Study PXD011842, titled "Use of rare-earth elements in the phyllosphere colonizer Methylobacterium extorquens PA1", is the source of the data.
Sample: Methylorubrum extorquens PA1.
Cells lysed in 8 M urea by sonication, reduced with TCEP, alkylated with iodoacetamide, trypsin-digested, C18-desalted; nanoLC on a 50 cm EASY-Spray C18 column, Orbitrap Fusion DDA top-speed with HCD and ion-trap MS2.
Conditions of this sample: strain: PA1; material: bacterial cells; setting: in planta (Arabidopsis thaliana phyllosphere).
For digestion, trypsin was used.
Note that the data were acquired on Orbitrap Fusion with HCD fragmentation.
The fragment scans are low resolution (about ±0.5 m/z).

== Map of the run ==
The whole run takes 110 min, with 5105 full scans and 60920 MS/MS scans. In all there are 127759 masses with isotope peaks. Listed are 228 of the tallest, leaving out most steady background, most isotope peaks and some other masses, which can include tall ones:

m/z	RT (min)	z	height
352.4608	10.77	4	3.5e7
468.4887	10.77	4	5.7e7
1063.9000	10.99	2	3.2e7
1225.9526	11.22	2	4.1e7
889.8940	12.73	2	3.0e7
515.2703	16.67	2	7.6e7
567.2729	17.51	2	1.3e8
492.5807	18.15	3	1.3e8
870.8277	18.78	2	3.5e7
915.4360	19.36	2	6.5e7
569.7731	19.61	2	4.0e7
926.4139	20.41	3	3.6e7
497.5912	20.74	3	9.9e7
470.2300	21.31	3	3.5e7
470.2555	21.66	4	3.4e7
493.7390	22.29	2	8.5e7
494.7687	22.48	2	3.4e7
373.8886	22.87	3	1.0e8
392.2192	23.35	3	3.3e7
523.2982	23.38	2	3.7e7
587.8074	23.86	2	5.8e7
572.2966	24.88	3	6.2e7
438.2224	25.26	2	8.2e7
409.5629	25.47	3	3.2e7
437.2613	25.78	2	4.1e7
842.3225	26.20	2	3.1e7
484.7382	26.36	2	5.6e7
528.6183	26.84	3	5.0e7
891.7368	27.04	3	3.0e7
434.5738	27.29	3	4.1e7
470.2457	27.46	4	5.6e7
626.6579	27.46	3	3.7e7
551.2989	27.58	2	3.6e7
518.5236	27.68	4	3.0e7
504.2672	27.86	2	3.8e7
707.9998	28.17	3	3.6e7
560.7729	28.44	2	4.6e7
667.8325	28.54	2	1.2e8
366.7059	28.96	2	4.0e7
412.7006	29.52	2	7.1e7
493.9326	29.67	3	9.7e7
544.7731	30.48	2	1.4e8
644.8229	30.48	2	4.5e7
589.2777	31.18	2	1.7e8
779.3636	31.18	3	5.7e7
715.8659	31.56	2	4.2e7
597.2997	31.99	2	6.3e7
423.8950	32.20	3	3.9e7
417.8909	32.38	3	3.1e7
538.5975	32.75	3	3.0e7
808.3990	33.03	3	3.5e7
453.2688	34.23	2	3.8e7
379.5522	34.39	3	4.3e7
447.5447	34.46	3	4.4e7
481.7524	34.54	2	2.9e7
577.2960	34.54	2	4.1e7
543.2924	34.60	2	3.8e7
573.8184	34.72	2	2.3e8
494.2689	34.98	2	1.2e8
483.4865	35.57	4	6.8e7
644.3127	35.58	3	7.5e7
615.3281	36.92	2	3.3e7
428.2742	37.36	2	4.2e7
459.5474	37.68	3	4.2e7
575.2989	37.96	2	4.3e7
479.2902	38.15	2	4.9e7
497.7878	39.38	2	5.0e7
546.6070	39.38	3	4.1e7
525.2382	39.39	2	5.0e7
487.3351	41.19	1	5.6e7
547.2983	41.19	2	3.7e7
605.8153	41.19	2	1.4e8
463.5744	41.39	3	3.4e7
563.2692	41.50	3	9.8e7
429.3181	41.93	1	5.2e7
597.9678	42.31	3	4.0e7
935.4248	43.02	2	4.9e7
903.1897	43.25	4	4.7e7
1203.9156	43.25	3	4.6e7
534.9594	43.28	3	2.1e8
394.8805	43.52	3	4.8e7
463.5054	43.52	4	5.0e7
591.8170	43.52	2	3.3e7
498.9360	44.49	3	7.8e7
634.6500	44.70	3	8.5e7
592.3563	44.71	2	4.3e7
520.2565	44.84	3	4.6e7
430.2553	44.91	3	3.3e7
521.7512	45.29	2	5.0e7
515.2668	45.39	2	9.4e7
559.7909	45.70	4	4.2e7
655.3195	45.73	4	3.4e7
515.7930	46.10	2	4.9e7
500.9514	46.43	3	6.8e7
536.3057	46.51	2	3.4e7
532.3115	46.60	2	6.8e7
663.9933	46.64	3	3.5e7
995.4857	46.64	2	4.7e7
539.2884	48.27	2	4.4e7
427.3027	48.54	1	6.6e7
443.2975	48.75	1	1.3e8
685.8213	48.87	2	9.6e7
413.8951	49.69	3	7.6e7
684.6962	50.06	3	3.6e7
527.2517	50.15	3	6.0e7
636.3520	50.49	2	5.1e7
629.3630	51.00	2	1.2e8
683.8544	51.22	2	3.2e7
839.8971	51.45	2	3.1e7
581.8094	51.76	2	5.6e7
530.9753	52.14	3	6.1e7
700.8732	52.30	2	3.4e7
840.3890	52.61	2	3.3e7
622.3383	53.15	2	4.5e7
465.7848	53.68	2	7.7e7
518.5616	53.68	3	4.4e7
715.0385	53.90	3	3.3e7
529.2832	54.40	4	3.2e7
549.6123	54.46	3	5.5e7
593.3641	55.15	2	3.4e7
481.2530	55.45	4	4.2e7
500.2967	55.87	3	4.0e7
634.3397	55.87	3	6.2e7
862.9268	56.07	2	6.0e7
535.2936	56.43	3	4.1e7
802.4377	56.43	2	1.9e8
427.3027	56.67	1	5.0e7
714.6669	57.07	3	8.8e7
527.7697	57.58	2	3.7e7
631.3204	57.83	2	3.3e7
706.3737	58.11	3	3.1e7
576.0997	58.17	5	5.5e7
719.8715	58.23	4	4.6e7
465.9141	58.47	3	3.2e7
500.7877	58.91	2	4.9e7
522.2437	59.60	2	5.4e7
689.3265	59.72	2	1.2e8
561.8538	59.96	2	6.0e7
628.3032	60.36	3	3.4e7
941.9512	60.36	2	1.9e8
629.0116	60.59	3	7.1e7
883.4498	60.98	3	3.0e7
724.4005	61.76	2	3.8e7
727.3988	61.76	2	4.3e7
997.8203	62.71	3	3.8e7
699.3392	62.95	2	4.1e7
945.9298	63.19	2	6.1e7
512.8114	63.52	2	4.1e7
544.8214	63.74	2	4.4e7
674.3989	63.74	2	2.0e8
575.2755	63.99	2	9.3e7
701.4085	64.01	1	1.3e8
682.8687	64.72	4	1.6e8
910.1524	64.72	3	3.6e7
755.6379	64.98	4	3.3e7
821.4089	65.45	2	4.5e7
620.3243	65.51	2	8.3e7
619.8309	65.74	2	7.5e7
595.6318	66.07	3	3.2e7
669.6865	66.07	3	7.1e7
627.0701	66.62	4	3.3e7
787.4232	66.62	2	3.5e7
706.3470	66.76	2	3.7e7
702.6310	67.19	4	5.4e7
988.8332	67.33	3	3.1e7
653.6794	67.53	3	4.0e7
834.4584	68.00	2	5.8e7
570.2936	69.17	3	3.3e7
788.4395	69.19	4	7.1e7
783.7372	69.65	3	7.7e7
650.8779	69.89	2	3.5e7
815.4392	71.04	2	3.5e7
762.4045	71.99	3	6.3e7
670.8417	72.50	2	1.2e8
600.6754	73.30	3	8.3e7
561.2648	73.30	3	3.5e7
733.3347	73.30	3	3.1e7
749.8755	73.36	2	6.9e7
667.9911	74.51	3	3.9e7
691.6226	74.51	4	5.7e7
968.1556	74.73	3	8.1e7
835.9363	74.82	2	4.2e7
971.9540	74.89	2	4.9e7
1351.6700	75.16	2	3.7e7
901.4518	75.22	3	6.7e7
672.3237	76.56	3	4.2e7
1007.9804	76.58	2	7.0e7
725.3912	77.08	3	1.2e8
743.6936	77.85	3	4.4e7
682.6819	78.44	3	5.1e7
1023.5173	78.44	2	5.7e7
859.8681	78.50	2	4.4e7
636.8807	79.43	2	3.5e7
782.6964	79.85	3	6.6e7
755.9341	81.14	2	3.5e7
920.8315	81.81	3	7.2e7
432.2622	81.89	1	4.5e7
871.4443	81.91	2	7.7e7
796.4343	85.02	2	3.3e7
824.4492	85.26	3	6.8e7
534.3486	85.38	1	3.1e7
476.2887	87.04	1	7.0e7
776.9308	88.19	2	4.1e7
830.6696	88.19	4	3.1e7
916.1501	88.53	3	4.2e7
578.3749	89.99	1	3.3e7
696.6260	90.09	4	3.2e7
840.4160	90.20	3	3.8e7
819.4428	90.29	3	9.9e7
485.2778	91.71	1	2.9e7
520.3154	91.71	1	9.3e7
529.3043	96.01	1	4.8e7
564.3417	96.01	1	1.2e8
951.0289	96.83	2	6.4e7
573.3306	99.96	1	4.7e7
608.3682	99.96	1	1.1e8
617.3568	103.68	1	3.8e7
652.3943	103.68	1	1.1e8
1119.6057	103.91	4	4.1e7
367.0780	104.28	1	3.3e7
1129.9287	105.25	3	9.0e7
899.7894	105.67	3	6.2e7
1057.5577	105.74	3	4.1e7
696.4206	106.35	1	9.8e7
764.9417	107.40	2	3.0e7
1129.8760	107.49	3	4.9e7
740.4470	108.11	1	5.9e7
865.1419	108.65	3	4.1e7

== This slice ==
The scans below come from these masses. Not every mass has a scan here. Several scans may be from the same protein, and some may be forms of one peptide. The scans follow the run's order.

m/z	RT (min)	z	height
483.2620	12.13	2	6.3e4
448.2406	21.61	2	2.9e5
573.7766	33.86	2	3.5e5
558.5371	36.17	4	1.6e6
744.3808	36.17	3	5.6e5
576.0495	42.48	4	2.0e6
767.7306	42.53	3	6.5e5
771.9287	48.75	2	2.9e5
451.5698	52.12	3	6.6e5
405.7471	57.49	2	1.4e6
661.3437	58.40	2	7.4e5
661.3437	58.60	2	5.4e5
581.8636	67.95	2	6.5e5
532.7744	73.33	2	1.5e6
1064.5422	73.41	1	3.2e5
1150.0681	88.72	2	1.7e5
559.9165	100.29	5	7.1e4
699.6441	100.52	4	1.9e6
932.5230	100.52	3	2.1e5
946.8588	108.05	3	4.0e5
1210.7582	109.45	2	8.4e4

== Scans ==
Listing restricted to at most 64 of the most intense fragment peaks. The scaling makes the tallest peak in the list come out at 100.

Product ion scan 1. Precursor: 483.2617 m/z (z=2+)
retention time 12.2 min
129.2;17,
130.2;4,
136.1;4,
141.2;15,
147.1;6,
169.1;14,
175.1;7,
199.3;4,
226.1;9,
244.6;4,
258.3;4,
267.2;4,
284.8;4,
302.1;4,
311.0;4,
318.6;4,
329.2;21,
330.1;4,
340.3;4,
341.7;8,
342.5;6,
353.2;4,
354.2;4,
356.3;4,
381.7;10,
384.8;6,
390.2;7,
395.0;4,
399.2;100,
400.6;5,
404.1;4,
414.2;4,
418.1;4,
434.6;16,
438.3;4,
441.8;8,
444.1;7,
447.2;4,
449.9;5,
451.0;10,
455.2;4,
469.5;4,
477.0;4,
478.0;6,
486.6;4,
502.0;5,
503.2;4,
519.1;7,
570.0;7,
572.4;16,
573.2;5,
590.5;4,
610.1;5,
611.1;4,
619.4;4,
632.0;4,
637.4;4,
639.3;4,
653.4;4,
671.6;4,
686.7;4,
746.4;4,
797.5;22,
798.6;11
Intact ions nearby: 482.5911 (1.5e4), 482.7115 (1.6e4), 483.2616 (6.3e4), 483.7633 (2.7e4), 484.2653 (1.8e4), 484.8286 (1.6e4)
Peak labels:
175.1  y1 +R
329.2  y3 +GP
572.4  y5 +KD
797.5  y7 +PQ
399.2  y7 2+
434.6  y8 2+ +A
169.1  b2 +PA
637.4  b6
619.4  b6-H2O
141.2  a2
573.2  y5 M+1
798.6  y7 M+1
Putative IDs:
1) PAPQKDGPR - 99%
Protein: Translation initiation factor IF-3 (infC, B7KV98, Methylorubrum extorquens)

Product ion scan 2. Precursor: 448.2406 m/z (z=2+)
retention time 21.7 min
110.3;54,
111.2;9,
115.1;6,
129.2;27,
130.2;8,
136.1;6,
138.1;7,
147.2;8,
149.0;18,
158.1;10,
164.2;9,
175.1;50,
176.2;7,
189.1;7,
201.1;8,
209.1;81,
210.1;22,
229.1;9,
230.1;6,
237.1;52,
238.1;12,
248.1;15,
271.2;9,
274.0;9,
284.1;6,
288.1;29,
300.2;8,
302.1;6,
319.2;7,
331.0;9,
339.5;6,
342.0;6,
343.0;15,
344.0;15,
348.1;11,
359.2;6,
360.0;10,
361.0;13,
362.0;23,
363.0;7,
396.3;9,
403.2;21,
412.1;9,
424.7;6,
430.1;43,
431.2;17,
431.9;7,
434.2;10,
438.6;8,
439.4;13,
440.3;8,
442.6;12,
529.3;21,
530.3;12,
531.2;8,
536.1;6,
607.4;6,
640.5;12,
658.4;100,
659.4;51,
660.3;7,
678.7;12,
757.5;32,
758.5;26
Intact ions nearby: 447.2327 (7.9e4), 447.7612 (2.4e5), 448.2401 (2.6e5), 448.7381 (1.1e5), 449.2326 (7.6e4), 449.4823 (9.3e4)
Peak labels:
175.1  y1 +R
237.1  b2 +HV
607.4  b5 +EQL
158.1  y1-NH3
271.2  y2-H2O
348.1  b3-H2O
209.1  a2
439.4  parent-H2O 2+
Putative IDs:
1) HVEQLNR - 90%
Protein: Adenylate/guanylate cyclase domain-containing protein (KEC54_17110, A0AAX3W9S6, Methylorubrum extorquens)

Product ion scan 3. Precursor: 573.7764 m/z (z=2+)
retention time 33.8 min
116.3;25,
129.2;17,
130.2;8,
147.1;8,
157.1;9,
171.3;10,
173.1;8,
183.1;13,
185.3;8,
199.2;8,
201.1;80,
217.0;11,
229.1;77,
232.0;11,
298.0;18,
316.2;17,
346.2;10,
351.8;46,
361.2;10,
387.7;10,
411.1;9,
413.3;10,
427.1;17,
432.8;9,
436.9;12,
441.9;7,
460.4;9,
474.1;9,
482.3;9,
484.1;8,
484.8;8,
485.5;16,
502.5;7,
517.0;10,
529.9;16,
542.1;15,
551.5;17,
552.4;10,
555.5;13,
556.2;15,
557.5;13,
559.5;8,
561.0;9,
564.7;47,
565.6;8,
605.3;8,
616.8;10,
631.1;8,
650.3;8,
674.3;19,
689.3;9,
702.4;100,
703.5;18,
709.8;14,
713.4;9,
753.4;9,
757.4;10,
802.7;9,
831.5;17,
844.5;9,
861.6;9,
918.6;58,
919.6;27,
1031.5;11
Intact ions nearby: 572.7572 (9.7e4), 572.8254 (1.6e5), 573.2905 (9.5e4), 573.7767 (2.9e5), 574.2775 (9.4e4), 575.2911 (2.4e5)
Peak labels:
361.2  y3 +EGR
605.3  y5 +ML
702.4  y6 +P
351.8  y6 2+
831.5  y7 +E
918.6  y8 +S
229.1  b2 +VE
316.2  b3 +S
157.1  y1-H2O
201.1  a2
564.7  parent-H2O 2+
703.5  y6 M+1
919.6  y8 M+1
Putative IDs:
1) VESEPMLEGR - 99%
Protein: Translation initiation factor IF-3 (infC, B7KV98, Methylorubrum extorquens)

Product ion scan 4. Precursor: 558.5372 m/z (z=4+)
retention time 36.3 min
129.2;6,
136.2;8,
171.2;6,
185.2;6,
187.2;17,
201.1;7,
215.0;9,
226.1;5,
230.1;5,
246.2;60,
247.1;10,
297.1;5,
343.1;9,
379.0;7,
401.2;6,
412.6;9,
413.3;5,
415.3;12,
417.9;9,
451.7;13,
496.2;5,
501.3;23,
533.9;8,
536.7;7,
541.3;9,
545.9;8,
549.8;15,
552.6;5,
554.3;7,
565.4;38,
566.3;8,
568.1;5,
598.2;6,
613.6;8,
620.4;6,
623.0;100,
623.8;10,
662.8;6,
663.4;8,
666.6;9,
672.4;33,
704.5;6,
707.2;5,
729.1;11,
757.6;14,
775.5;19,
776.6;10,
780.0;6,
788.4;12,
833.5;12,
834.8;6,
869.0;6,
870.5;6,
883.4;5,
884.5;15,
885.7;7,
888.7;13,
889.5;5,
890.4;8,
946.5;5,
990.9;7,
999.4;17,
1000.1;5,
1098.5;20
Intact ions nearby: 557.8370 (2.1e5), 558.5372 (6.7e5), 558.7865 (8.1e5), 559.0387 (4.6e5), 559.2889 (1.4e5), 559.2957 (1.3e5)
Peak labels:
246.2  y2 +AR
415.3  y7 2+
565.4  y11 2+
623.0  y12 2+ +D
672.4  y13 2+ +V
729.1  y14 2+ +I
775.5  b7
888.7  b8 +I
757.6  b7-H2O
776.6  b7 M+1
Putative IDs:
1) IDKESTTIVDGAGDRAQIDAR - 90%
Protein: Chaperonin GroEL (groL, A0AAX3WAC8, Methylorubrum extorquens)

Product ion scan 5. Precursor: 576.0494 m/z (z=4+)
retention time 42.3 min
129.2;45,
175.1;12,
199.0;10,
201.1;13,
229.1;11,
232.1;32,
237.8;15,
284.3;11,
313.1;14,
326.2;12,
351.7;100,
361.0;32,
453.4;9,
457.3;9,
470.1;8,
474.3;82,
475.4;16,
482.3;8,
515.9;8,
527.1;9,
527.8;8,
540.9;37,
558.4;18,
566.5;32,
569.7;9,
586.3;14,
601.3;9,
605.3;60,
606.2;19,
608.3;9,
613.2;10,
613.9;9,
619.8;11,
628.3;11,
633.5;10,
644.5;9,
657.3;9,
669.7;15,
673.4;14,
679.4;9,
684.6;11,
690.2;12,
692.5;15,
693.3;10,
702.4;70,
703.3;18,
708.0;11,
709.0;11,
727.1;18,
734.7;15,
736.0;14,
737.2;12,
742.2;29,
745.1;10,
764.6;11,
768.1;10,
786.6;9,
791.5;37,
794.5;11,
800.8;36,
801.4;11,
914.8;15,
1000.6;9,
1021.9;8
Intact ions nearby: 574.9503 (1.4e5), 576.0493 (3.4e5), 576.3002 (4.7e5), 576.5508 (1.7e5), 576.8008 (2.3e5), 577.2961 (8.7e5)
Relative to scan 3, the neutral mass is about 1154.63 Da heavier. The peaks in common include scan 3's y3, y5, y6 and y6 2+.
Peak labels:
175.1  y1 +R
232.1  y2 +G
361.0  y3 +E
474.3  y4 +L
237.8  y4 2+
605.3  y5 +M
702.4  y6 +P
351.7  y6 2+
673.4  y12 2+
794.5  y14 2+ +EI
586.3  b5
692.5  b12 2+
736.0  b13 2+ +S
800.8  b14 2+ +E
566.5  b15 3+ +P
914.8  b16 2+ +M
727.1  b13-H2O 2+
791.5  b14-H2O 2+
558.4  a5
457.3  a4 or y4-NH3
475.4  y4 M+1
606.2  y5 M+1
703.3  y6 M+1
Putative IDs:
1) VKQETQEIAKVESEPMLEGR - 99%
Protein: Translation initiation factor IF-3 (infC, B7KV98, Methylorubrum extorquens)

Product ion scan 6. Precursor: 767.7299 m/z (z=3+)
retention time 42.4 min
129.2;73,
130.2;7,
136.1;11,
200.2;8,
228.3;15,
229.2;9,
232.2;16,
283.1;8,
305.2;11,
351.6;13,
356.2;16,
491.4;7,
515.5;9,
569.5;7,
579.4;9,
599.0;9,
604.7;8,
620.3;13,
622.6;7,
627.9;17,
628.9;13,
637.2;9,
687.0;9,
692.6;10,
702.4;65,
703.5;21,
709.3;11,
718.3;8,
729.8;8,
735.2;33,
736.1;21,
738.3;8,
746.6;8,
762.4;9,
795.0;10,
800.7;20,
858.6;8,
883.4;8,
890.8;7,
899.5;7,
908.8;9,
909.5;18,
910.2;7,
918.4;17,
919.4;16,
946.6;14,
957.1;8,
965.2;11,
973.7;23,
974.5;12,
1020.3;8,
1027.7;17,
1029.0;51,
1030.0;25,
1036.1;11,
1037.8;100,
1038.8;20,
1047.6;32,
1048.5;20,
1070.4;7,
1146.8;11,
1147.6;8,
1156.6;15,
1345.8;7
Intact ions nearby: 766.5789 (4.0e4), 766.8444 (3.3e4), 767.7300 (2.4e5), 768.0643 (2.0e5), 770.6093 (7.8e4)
Same neutral mass as scan 5, in a different charge state and at about the same time. Recurring here: that scan's b12 2+, b14 2+, y2 and y6.
Peak labels:
232.2  y2 +GR
702.4  y6
918.4  y8 +SE
1047.6  y9 +E
1146.8  y10 +V
1345.8  y12 +AK
729.8  y13 2+ +I
858.6  y15 2+ +QE
973.7  y17 2+ +ET
1037.8  y18 2+ +Q
735.2  y19 3+ +K
228.3  b2 +VK
356.2  b3 +Q
1027.7  b9
627.9  b11 2+ +KV
692.6  b12 2+ +E
491.4  b13 3+ +S
800.7  b14 2+ +E
200.2  a2
1029.0  y18-H2O 2+ or y18-NH3 2+
703.5  y6 M+1
1048.5  y9 M+1
1147.6  y10 M+1
Putative IDs:
1) VKQETQEIAKVESEPMLEGR - 99%
Protein: Translation initiation factor IF-3 (infC, B7KV98, Methylorubrum extorquens)

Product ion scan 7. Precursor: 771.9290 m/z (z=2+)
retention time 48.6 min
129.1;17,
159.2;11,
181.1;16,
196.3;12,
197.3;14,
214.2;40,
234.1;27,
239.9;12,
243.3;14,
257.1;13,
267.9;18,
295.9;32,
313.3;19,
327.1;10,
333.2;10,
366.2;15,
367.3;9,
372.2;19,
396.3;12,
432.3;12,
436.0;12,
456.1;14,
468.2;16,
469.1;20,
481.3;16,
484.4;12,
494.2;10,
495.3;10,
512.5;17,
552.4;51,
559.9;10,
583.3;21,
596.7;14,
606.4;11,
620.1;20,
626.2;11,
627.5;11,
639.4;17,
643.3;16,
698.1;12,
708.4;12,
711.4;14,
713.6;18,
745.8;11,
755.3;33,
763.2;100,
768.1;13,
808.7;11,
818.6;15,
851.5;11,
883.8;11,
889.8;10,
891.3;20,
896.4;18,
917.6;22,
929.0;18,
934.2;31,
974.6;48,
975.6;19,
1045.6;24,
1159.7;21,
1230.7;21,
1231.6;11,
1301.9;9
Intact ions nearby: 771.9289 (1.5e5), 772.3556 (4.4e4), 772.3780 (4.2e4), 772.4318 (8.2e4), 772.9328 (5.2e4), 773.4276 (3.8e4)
Peak labels:
234.1  y2 +SK
333.2  y3 +V
432.3  y4 +V
818.6  y8
917.6  y9 +V
974.6  y10 +G
1045.6  y11 +A
1159.7  y12 +N
1230.7  y13 +A
1301.9  y14 +A
313.3  b3 +QIA
626.2  b7
129.1  y1-H2O
366.2  b4-H2O
481.3  b5-NH3
552.4  b6-NH3
708.4  b8-NH3
214.2  a2
763.2  parent-H2O 2+
975.6  y10 M+1
1231.6  y13 M+1
Putative IDs:
1) QIAANAGVEGSIVVSK - 99%
Protein: Chaperonin GroEL (groL, A0AAX3WAC8, Methylorubrum extorquens)

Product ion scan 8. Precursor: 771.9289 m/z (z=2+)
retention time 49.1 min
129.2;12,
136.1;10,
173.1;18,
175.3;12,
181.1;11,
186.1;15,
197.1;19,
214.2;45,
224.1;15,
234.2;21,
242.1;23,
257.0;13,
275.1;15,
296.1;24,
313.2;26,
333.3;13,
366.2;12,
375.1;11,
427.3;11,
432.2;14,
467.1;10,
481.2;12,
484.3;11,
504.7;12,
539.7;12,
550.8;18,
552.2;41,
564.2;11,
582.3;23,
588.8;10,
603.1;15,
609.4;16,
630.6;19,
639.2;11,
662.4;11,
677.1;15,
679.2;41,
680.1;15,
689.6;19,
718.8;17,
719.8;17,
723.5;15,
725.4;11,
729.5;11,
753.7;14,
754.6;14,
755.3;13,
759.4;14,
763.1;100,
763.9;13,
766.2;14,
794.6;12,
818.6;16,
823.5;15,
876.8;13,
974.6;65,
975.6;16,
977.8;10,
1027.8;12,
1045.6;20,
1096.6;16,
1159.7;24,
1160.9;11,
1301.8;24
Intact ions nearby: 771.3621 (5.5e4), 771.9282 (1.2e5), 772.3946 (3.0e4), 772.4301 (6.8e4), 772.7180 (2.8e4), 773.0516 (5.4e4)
Same precursor as scan 7 and at about the same time. Shared peaks include that scan's y2, y3, y4, y8, y10, y11, y12 and y14.
Peak labels:
234.2  y2 +SK
333.3  y3 +V
432.2  y4 +V
689.6  y7 +GSI
818.6  y8 +E
974.6  y10 +GV
1045.6  y11 +A
1159.7  y12 +N
1301.8  y14 +AA
242.1  b2 +QI
313.2  b3 +A
725.4  b8
129.2  y1-H2O
224.1  b2-H2O
296.1  b3-NH3
366.2  b4-H2O
481.2  b5-NH3
552.2  b6-NH3
609.4  b7-NH3
214.2  a2
763.1  parent-H2O 2+
975.6  y10 M+1
1160.9  y12 M+1
Putative IDs:
1) QIAANAGVEGSIVVSK - 99%
Protein: Chaperonin GroEL (groL, A0AAX3WAC8, Methylorubrum extorquens)

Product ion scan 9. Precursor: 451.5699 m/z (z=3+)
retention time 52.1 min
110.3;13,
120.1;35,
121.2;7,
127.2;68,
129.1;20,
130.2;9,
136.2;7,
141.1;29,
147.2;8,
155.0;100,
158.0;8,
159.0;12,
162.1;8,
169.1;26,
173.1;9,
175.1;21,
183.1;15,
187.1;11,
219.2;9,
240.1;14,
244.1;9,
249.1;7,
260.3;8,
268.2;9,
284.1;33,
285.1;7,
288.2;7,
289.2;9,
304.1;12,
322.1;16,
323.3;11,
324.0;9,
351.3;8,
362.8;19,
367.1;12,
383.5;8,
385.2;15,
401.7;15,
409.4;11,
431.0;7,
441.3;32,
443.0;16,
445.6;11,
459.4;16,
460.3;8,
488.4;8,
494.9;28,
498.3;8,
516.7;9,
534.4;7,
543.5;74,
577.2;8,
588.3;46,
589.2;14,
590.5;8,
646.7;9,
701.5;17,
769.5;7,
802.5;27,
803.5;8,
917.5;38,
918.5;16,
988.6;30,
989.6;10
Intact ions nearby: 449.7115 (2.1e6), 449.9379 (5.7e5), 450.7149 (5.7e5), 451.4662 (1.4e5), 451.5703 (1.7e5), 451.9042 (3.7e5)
Peak labels:
175.1  y1 +R
304.1  y2 +E
441.3  y3 +H
588.3  y4 +F
701.5  y5 +L
351.3  y5 2+
802.5  y6 +T
401.7  y6 2+
917.5  y7 +D
459.4  y7 2+
988.6  y8 +A
494.9  y8 2+
543.5  y9 2+ +P
362.8  y9 3+
155.0  b2 +GP
268.2  b3 +L
383.5  b8 2+
534.4  y9-H2O 2+
127.2  a2
445.6  parent-H2O 3+
110.3  H immonium
120.1  F immonium
589.2  y4 M+1
803.5  y6 M+1
918.5  y7 M+1
989.6  y8 M+1
Putative IDs:
1) GPLPADTLFHER - 99%
Protein: 4-hydroxythreonine-4-phosphate dehydrogenase (pdxA, A9VXC3, Methylorubrum extorquens)

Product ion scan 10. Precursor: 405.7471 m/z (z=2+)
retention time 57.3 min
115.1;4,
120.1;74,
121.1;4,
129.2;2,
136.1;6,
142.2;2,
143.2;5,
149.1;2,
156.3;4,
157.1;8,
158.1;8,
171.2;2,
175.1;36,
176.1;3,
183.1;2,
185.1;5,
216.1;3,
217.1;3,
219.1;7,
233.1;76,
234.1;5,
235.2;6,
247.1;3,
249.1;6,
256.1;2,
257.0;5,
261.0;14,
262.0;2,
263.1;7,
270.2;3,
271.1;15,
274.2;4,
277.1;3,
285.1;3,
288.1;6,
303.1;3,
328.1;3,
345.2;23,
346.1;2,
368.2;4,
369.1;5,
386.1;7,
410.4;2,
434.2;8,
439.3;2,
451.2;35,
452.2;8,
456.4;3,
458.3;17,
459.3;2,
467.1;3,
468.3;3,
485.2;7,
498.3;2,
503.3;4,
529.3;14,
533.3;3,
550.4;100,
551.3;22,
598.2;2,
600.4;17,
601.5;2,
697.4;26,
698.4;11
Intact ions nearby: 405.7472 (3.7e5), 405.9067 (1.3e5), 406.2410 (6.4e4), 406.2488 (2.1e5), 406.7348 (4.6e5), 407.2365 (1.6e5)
Peak labels: nothing assigned
Putative IDs: none found

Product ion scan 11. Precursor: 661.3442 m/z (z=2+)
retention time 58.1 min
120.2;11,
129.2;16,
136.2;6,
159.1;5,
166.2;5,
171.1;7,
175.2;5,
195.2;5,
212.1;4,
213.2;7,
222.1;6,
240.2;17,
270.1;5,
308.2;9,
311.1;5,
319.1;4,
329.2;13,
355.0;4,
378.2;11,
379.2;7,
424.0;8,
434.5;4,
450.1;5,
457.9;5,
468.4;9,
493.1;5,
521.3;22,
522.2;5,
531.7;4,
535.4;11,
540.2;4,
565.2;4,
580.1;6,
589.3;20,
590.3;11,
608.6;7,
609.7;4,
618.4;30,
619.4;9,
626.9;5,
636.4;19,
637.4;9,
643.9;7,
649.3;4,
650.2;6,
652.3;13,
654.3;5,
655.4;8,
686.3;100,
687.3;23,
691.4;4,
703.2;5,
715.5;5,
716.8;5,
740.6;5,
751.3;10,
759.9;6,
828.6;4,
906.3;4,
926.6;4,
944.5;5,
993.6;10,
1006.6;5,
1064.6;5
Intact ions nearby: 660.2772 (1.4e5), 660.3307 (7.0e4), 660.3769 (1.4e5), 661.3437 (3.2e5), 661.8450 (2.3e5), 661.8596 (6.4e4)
Peak labels:
166.2  y1 +F
378.2  y3 +PD
589.3  y6 +PGG
686.3  y7 +P
993.6  y10 +PPL
1064.6  y11 +A
329.2  b3 +EKA
636.4  b6 +PPL
944.5  b10
521.3  b11 2+ +P
240.2  b2-H2O
618.4  b6-H2O
715.5  b7-H2O
926.6  b10-H2O
652.3  parent-H2O 2+
120.2  F immonium
637.4  b6 M+1
687.3  y7 M+1
Putative IDs:
1) EKAPPLPPGGPDF - 99%
Protein: Chaperonin GroEL (groL, A0AAX3WAC8, Methylorubrum extorquens)

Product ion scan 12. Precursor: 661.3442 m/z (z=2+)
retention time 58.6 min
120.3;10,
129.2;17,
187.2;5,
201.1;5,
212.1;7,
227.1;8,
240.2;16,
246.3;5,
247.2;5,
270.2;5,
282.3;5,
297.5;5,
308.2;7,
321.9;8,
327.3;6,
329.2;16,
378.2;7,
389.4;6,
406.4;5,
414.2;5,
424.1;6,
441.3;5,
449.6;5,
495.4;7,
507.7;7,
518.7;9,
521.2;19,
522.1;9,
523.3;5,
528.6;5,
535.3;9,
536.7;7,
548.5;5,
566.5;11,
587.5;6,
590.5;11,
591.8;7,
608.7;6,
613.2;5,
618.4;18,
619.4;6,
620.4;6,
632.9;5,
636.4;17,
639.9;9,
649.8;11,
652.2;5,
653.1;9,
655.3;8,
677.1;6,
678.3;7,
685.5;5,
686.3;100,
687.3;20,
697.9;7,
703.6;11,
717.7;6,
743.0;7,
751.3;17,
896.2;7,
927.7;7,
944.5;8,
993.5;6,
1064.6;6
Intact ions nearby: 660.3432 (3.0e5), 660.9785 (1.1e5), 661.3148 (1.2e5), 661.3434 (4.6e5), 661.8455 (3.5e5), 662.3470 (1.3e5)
Same precursor as scan 11. Shared peaks include scan 11's b3, b6, b10, b11 2+, y3, y7, y10 and y11.
Peak labels:
378.2  y3 +PDF
686.3  y7
993.5  y10 +PPL
1064.6  y11 +A
329.2  b3 +EKA
636.4  b6 +PPL
944.5  b10
521.2  b11 2+ +P
240.2  b2-H2O
618.4  b6-H2O
495.4  a5
120.3  F immonium
687.3  y7 M+1
Putative IDs:
1) EKAPPLPPGGPDF - 99%
Protein: Chaperonin GroEL (groL, A0AAX3WAC8, Methylorubrum extorquens)

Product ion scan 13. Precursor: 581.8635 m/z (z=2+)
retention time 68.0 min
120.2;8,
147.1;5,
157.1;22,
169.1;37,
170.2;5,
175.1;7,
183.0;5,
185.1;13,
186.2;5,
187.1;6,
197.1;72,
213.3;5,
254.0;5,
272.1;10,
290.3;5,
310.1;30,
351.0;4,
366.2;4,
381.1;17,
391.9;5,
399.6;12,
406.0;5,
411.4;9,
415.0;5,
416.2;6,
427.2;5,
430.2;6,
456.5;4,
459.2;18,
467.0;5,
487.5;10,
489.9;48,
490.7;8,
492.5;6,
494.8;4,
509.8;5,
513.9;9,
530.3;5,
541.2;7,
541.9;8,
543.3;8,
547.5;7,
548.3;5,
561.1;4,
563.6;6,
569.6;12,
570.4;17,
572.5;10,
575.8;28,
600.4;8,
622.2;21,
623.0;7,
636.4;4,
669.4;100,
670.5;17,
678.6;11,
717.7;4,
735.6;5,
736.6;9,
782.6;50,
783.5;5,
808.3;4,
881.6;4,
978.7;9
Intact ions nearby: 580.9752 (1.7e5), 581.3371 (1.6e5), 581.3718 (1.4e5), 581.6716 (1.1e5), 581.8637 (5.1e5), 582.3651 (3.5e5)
Peak labels:
147.1  y1 +K
459.2  y5
572.5  y6 +L
669.4  y7 +P
782.6  y8 +L
391.9  y8 2+
881.6  y9 +V
978.7  y10 +P
489.9  y10 2+
185.1  b2 +AL
381.1  b4 +PV
157.1  a2
670.5  y7 M+1
Putative IDs:
1) ALPVLPLPSGAK - 99%
Protein: 4-hydroxythreonine-4-phosphate dehydrogenase (pdxA, A9VXC3, Methylorubrum extorquens)

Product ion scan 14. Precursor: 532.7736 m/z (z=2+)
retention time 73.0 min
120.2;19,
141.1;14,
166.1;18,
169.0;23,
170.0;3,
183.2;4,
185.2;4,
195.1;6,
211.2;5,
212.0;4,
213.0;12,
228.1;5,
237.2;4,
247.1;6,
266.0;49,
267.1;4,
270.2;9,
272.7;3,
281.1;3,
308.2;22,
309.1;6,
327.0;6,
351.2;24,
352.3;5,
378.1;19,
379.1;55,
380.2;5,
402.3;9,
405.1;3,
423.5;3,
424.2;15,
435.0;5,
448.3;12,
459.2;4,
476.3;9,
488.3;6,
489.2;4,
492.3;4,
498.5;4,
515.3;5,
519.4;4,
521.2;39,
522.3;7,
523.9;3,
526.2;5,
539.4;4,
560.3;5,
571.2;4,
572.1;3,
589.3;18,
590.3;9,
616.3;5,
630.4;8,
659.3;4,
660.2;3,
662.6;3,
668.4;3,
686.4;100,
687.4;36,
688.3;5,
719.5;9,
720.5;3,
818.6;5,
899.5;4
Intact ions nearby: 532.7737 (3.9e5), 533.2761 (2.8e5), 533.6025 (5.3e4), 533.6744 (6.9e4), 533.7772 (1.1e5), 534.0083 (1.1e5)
Against scan 11, this peptide measures about 257.14 Da lighter. Shared peaks include that scan's y1, y3, y6 and y7. Moved by the same mass: scan 11's b6 to 379.1 (b4 here).
Peak labels:
166.1  y1 +F
281.1  y2 +D
378.1  y3 +P
492.3  y5 +GG
589.3  y6 +P
686.4  y7 +P
169.0  b2 +AP
266.0  b3 +P
379.1  b4 +L
476.3  b5 +P
630.4  b7 +PG
899.5  b10 +GPD
571.2  y6-H2O
668.4  y7-H2O
141.1  a2
351.2  a4
448.3  a5
120.2  F immonium
380.2  b4 M+1
590.3  y6 M+1
Putative IDs:
1) APPLPPGGPDF - 99%
Protein: Chaperonin GroEL (groL, A0AAX3WAC8, Methylorubrum extorquens)

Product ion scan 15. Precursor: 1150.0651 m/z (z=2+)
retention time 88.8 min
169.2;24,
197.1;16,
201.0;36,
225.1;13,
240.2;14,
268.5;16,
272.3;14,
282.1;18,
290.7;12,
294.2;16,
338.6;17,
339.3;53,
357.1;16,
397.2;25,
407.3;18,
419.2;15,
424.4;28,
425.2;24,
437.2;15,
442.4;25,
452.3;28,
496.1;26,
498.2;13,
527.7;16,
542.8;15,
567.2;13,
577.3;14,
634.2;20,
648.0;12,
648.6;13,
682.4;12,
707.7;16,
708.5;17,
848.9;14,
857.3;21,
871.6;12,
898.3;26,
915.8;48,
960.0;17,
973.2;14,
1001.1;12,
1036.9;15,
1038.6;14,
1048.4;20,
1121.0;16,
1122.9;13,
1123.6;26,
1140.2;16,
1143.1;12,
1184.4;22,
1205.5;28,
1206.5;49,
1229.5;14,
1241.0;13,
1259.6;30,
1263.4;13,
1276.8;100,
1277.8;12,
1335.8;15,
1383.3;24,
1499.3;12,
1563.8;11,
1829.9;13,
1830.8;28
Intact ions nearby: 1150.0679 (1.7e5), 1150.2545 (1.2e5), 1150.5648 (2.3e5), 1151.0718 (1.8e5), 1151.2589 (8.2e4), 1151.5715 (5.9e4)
Peak labels:
272.3  y2 +PR
419.2  y3 +F
1205.5  y10
1829.9  y16
915.8  y16 2+
567.2  b6
708.5  y12-H2O 2+
452.3  b5-H2O
648.6  b7-H2O
442.4  a5
Putative IDs:
1) LGLSVPVAEVEPDDAC(cam)EVFPR - 90%
Protein: 4-hydroxythreonine-4-phosphate dehydrogenase (pdxA, A9VXC3, Methylorubrum extorquens)

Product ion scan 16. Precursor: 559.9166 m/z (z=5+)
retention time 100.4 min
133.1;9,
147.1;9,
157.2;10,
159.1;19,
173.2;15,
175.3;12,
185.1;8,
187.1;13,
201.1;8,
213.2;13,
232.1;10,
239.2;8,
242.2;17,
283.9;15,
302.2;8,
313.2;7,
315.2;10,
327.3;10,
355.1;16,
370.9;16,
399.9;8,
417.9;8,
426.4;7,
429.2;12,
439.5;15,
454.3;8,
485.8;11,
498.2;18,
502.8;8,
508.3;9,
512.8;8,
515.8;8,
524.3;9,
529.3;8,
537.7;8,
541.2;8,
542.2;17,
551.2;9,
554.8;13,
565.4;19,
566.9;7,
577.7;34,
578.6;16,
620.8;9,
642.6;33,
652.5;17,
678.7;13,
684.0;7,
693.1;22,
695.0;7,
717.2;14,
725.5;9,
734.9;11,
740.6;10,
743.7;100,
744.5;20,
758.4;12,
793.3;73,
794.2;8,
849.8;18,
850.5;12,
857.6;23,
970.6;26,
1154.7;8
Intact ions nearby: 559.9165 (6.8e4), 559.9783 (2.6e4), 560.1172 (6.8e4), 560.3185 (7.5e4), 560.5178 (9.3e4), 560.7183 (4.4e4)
Peak labels:
147.1  y1 +K
970.6  y8
485.8  y8 2+
1154.7  y10 +AL
577.7  y10 2+
642.6  y11 2+ +E
693.1  y12 2+ +T
743.7  y13 2+ +T
793.3  y14 2+ +V
849.8  y15 2+ +L
566.9  y15 3+
173.2  b2 +TA
758.4  b8
529.3  b5 or y14 3+
857.6  y7 or b9
Putative IDs:
1) TALQDAASVAGLLVTTEALIAERPKEK - 99%
Protein: Chaperonin GroEL (groL, A0AAX3WAC8, Methylorubrum extorquens)

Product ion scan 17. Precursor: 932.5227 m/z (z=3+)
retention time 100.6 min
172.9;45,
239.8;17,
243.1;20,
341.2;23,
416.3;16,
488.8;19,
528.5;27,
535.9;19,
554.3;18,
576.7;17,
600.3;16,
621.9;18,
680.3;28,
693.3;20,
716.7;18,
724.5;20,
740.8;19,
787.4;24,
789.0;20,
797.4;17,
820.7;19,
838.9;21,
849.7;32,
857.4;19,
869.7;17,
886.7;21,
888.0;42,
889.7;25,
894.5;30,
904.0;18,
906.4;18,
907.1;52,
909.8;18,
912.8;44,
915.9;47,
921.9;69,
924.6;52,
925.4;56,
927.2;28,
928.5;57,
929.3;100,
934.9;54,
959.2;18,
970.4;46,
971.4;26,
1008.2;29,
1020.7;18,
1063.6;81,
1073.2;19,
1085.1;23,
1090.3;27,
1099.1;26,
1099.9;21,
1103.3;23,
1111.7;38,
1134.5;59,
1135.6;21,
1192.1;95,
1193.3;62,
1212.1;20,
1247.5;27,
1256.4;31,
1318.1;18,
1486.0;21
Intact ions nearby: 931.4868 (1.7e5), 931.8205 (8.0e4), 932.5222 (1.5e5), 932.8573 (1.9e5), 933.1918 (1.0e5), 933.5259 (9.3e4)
The same neutral mass as scan 16, in a different charge state and at about the same time. The peaks in common include scan 16's b2, y8 and y15 2+.
Peak labels:
970.4  y8
849.7  y15 2+
906.4  y16 2+ +L
934.9  y17 2+ +G
680.3  y19 3+ +VA
1063.6  y20 2+ +S
1099.1  y21 2+ +A
1134.5  y22 2+ +A
1192.1  y23 2+ +D
172.9  b2 +TA
600.3  b6
928.5  b10
857.4  y7 or b9
971.4  y8 M+1
Putative IDs:
1) TALQDAASVAGLLVTTEALIAERPKEK - 99%
Protein: Chaperonin GroEL (groL, A0AAX3WAC8, Methylorubrum extorquens)

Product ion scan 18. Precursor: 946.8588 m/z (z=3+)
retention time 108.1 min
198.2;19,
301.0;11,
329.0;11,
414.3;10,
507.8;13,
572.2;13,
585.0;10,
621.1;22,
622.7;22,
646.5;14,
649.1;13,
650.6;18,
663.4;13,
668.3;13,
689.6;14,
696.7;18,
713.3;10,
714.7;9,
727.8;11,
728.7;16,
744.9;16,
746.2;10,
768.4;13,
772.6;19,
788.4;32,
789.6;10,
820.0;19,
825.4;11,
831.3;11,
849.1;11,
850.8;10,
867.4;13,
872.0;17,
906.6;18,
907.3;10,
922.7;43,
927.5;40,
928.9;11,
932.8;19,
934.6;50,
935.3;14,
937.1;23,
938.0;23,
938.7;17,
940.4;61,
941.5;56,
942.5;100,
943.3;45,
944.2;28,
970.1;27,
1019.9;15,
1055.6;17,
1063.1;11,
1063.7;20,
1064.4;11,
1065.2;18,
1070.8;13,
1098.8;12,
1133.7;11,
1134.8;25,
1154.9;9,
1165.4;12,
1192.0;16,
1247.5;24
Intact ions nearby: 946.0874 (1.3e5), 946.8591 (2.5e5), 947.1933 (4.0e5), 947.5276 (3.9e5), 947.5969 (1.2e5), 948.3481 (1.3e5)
Peak labels:
1154.9  y10
934.6  y17 2+
970.1  y18 2+ +A
1019.9  y19 2+ +V
1063.1  y20 2+ +S
1098.8  y21 2+ +A
1192.0  y23 2+ +DA
329.0  b3 +(carb)-TAL
572.2  b5 +QD
727.8  b15 2+
768.4  y6-H2O
Putative IDs:
1) (carb)-TALQDAASVAGLLVTTEALIAERPKEK - 35%
Protein: Chaperonin GroEL (groL, A0AAX3WAC8, Methylorubrum extorquens), if the peptide is right

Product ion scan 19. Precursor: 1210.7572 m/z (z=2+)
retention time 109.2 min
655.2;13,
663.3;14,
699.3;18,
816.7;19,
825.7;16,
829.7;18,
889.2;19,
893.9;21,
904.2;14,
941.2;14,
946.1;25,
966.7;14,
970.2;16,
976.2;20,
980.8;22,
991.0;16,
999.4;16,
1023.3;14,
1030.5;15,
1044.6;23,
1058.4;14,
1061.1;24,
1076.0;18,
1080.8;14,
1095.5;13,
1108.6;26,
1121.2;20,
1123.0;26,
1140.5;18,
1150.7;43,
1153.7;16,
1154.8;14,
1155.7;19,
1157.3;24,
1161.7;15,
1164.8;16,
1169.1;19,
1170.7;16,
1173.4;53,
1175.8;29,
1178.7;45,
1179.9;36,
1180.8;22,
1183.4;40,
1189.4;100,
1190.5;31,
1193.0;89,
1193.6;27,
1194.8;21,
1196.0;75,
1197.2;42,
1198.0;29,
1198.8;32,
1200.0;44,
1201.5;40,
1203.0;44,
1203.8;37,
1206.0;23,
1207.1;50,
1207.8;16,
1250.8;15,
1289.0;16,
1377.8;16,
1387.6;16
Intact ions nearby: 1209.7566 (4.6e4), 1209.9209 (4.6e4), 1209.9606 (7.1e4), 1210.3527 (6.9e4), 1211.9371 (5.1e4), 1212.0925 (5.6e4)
Peak labels: nothing assigned
Putative IDs: no confident match

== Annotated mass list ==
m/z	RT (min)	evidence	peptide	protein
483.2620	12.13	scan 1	PAPQKDGPR	infC
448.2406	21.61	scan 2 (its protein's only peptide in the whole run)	HVEQLNR	Adenylate/guanylate cyclase domain-containing protein (A0AAX3W9S6) (rests on one peptide)
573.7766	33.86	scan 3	VESEPMLEGR	infC
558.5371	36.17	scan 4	IDKESTTIVDGAGDRAQIDAR	groL
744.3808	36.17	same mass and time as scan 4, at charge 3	IDKESTTIVDGAGDRAQIDAR	groL
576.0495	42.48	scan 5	VKQETQEIAKVESEPMLEGR	infC
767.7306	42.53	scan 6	VKQETQEIAKVESEPMLEGR	infC
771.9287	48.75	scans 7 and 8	QIAANAGVEGSIVVSK	groL
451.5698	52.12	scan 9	GPLPADTLFHER	pdxA
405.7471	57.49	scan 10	unknown	-
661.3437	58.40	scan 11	EKAPPLPPGGPDF	groL
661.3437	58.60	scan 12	EKAPPLPPGGPDF	groL
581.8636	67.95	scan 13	ALPVLPLPSGAK	pdxA
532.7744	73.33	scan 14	APPLPPGGPDF	groL
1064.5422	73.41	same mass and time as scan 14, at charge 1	APPLPPGGPDF	groL
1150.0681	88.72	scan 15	LGLSVPVAEVEPDDAC(cam)EVFPR	pdxA
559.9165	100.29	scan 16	TALQDAASVAGLLVTTEALIAERPKEK	groL
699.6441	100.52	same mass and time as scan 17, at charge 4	TALQDAASVAGLLVTTEALIAERPKEK	groL
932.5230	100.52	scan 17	TALQDAASVAGLLVTTEALIAERPKEK	groL
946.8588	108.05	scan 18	(carb)-TALQDAASVAGLLVTTEALIAERPKEK (only a guess)	groL, if the peptide is right
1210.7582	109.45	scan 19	unknown	-

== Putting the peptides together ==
- Scans 1, 3, 5 and 6: 3 peptides of Translation initiation factor IF-3 (infC, B7KV98, Methylorubrum extorquens). These scans cover residues 2-10 and 145-164 of its 173 residues.
- Scans 4, 7, 8, 11, 12, 14, 16 and 17: 5 peptides of Chaperonin GroEL (groL, A0AAX3WAC8, Methylorubrum extorquens). These scans cover residues 325-345, 453-468 and 503-540 of its 540 residues. Scan 18 may belong here too.
- Scans 9, 13 and 15: 3 peptides of 4-hydroxythreonine-4-phosphate dehydrogenase (pdxA, A9VXC3, Methylorubrum extorquens). These scans cover residues 54-86 and 252-263 of its 349 residues.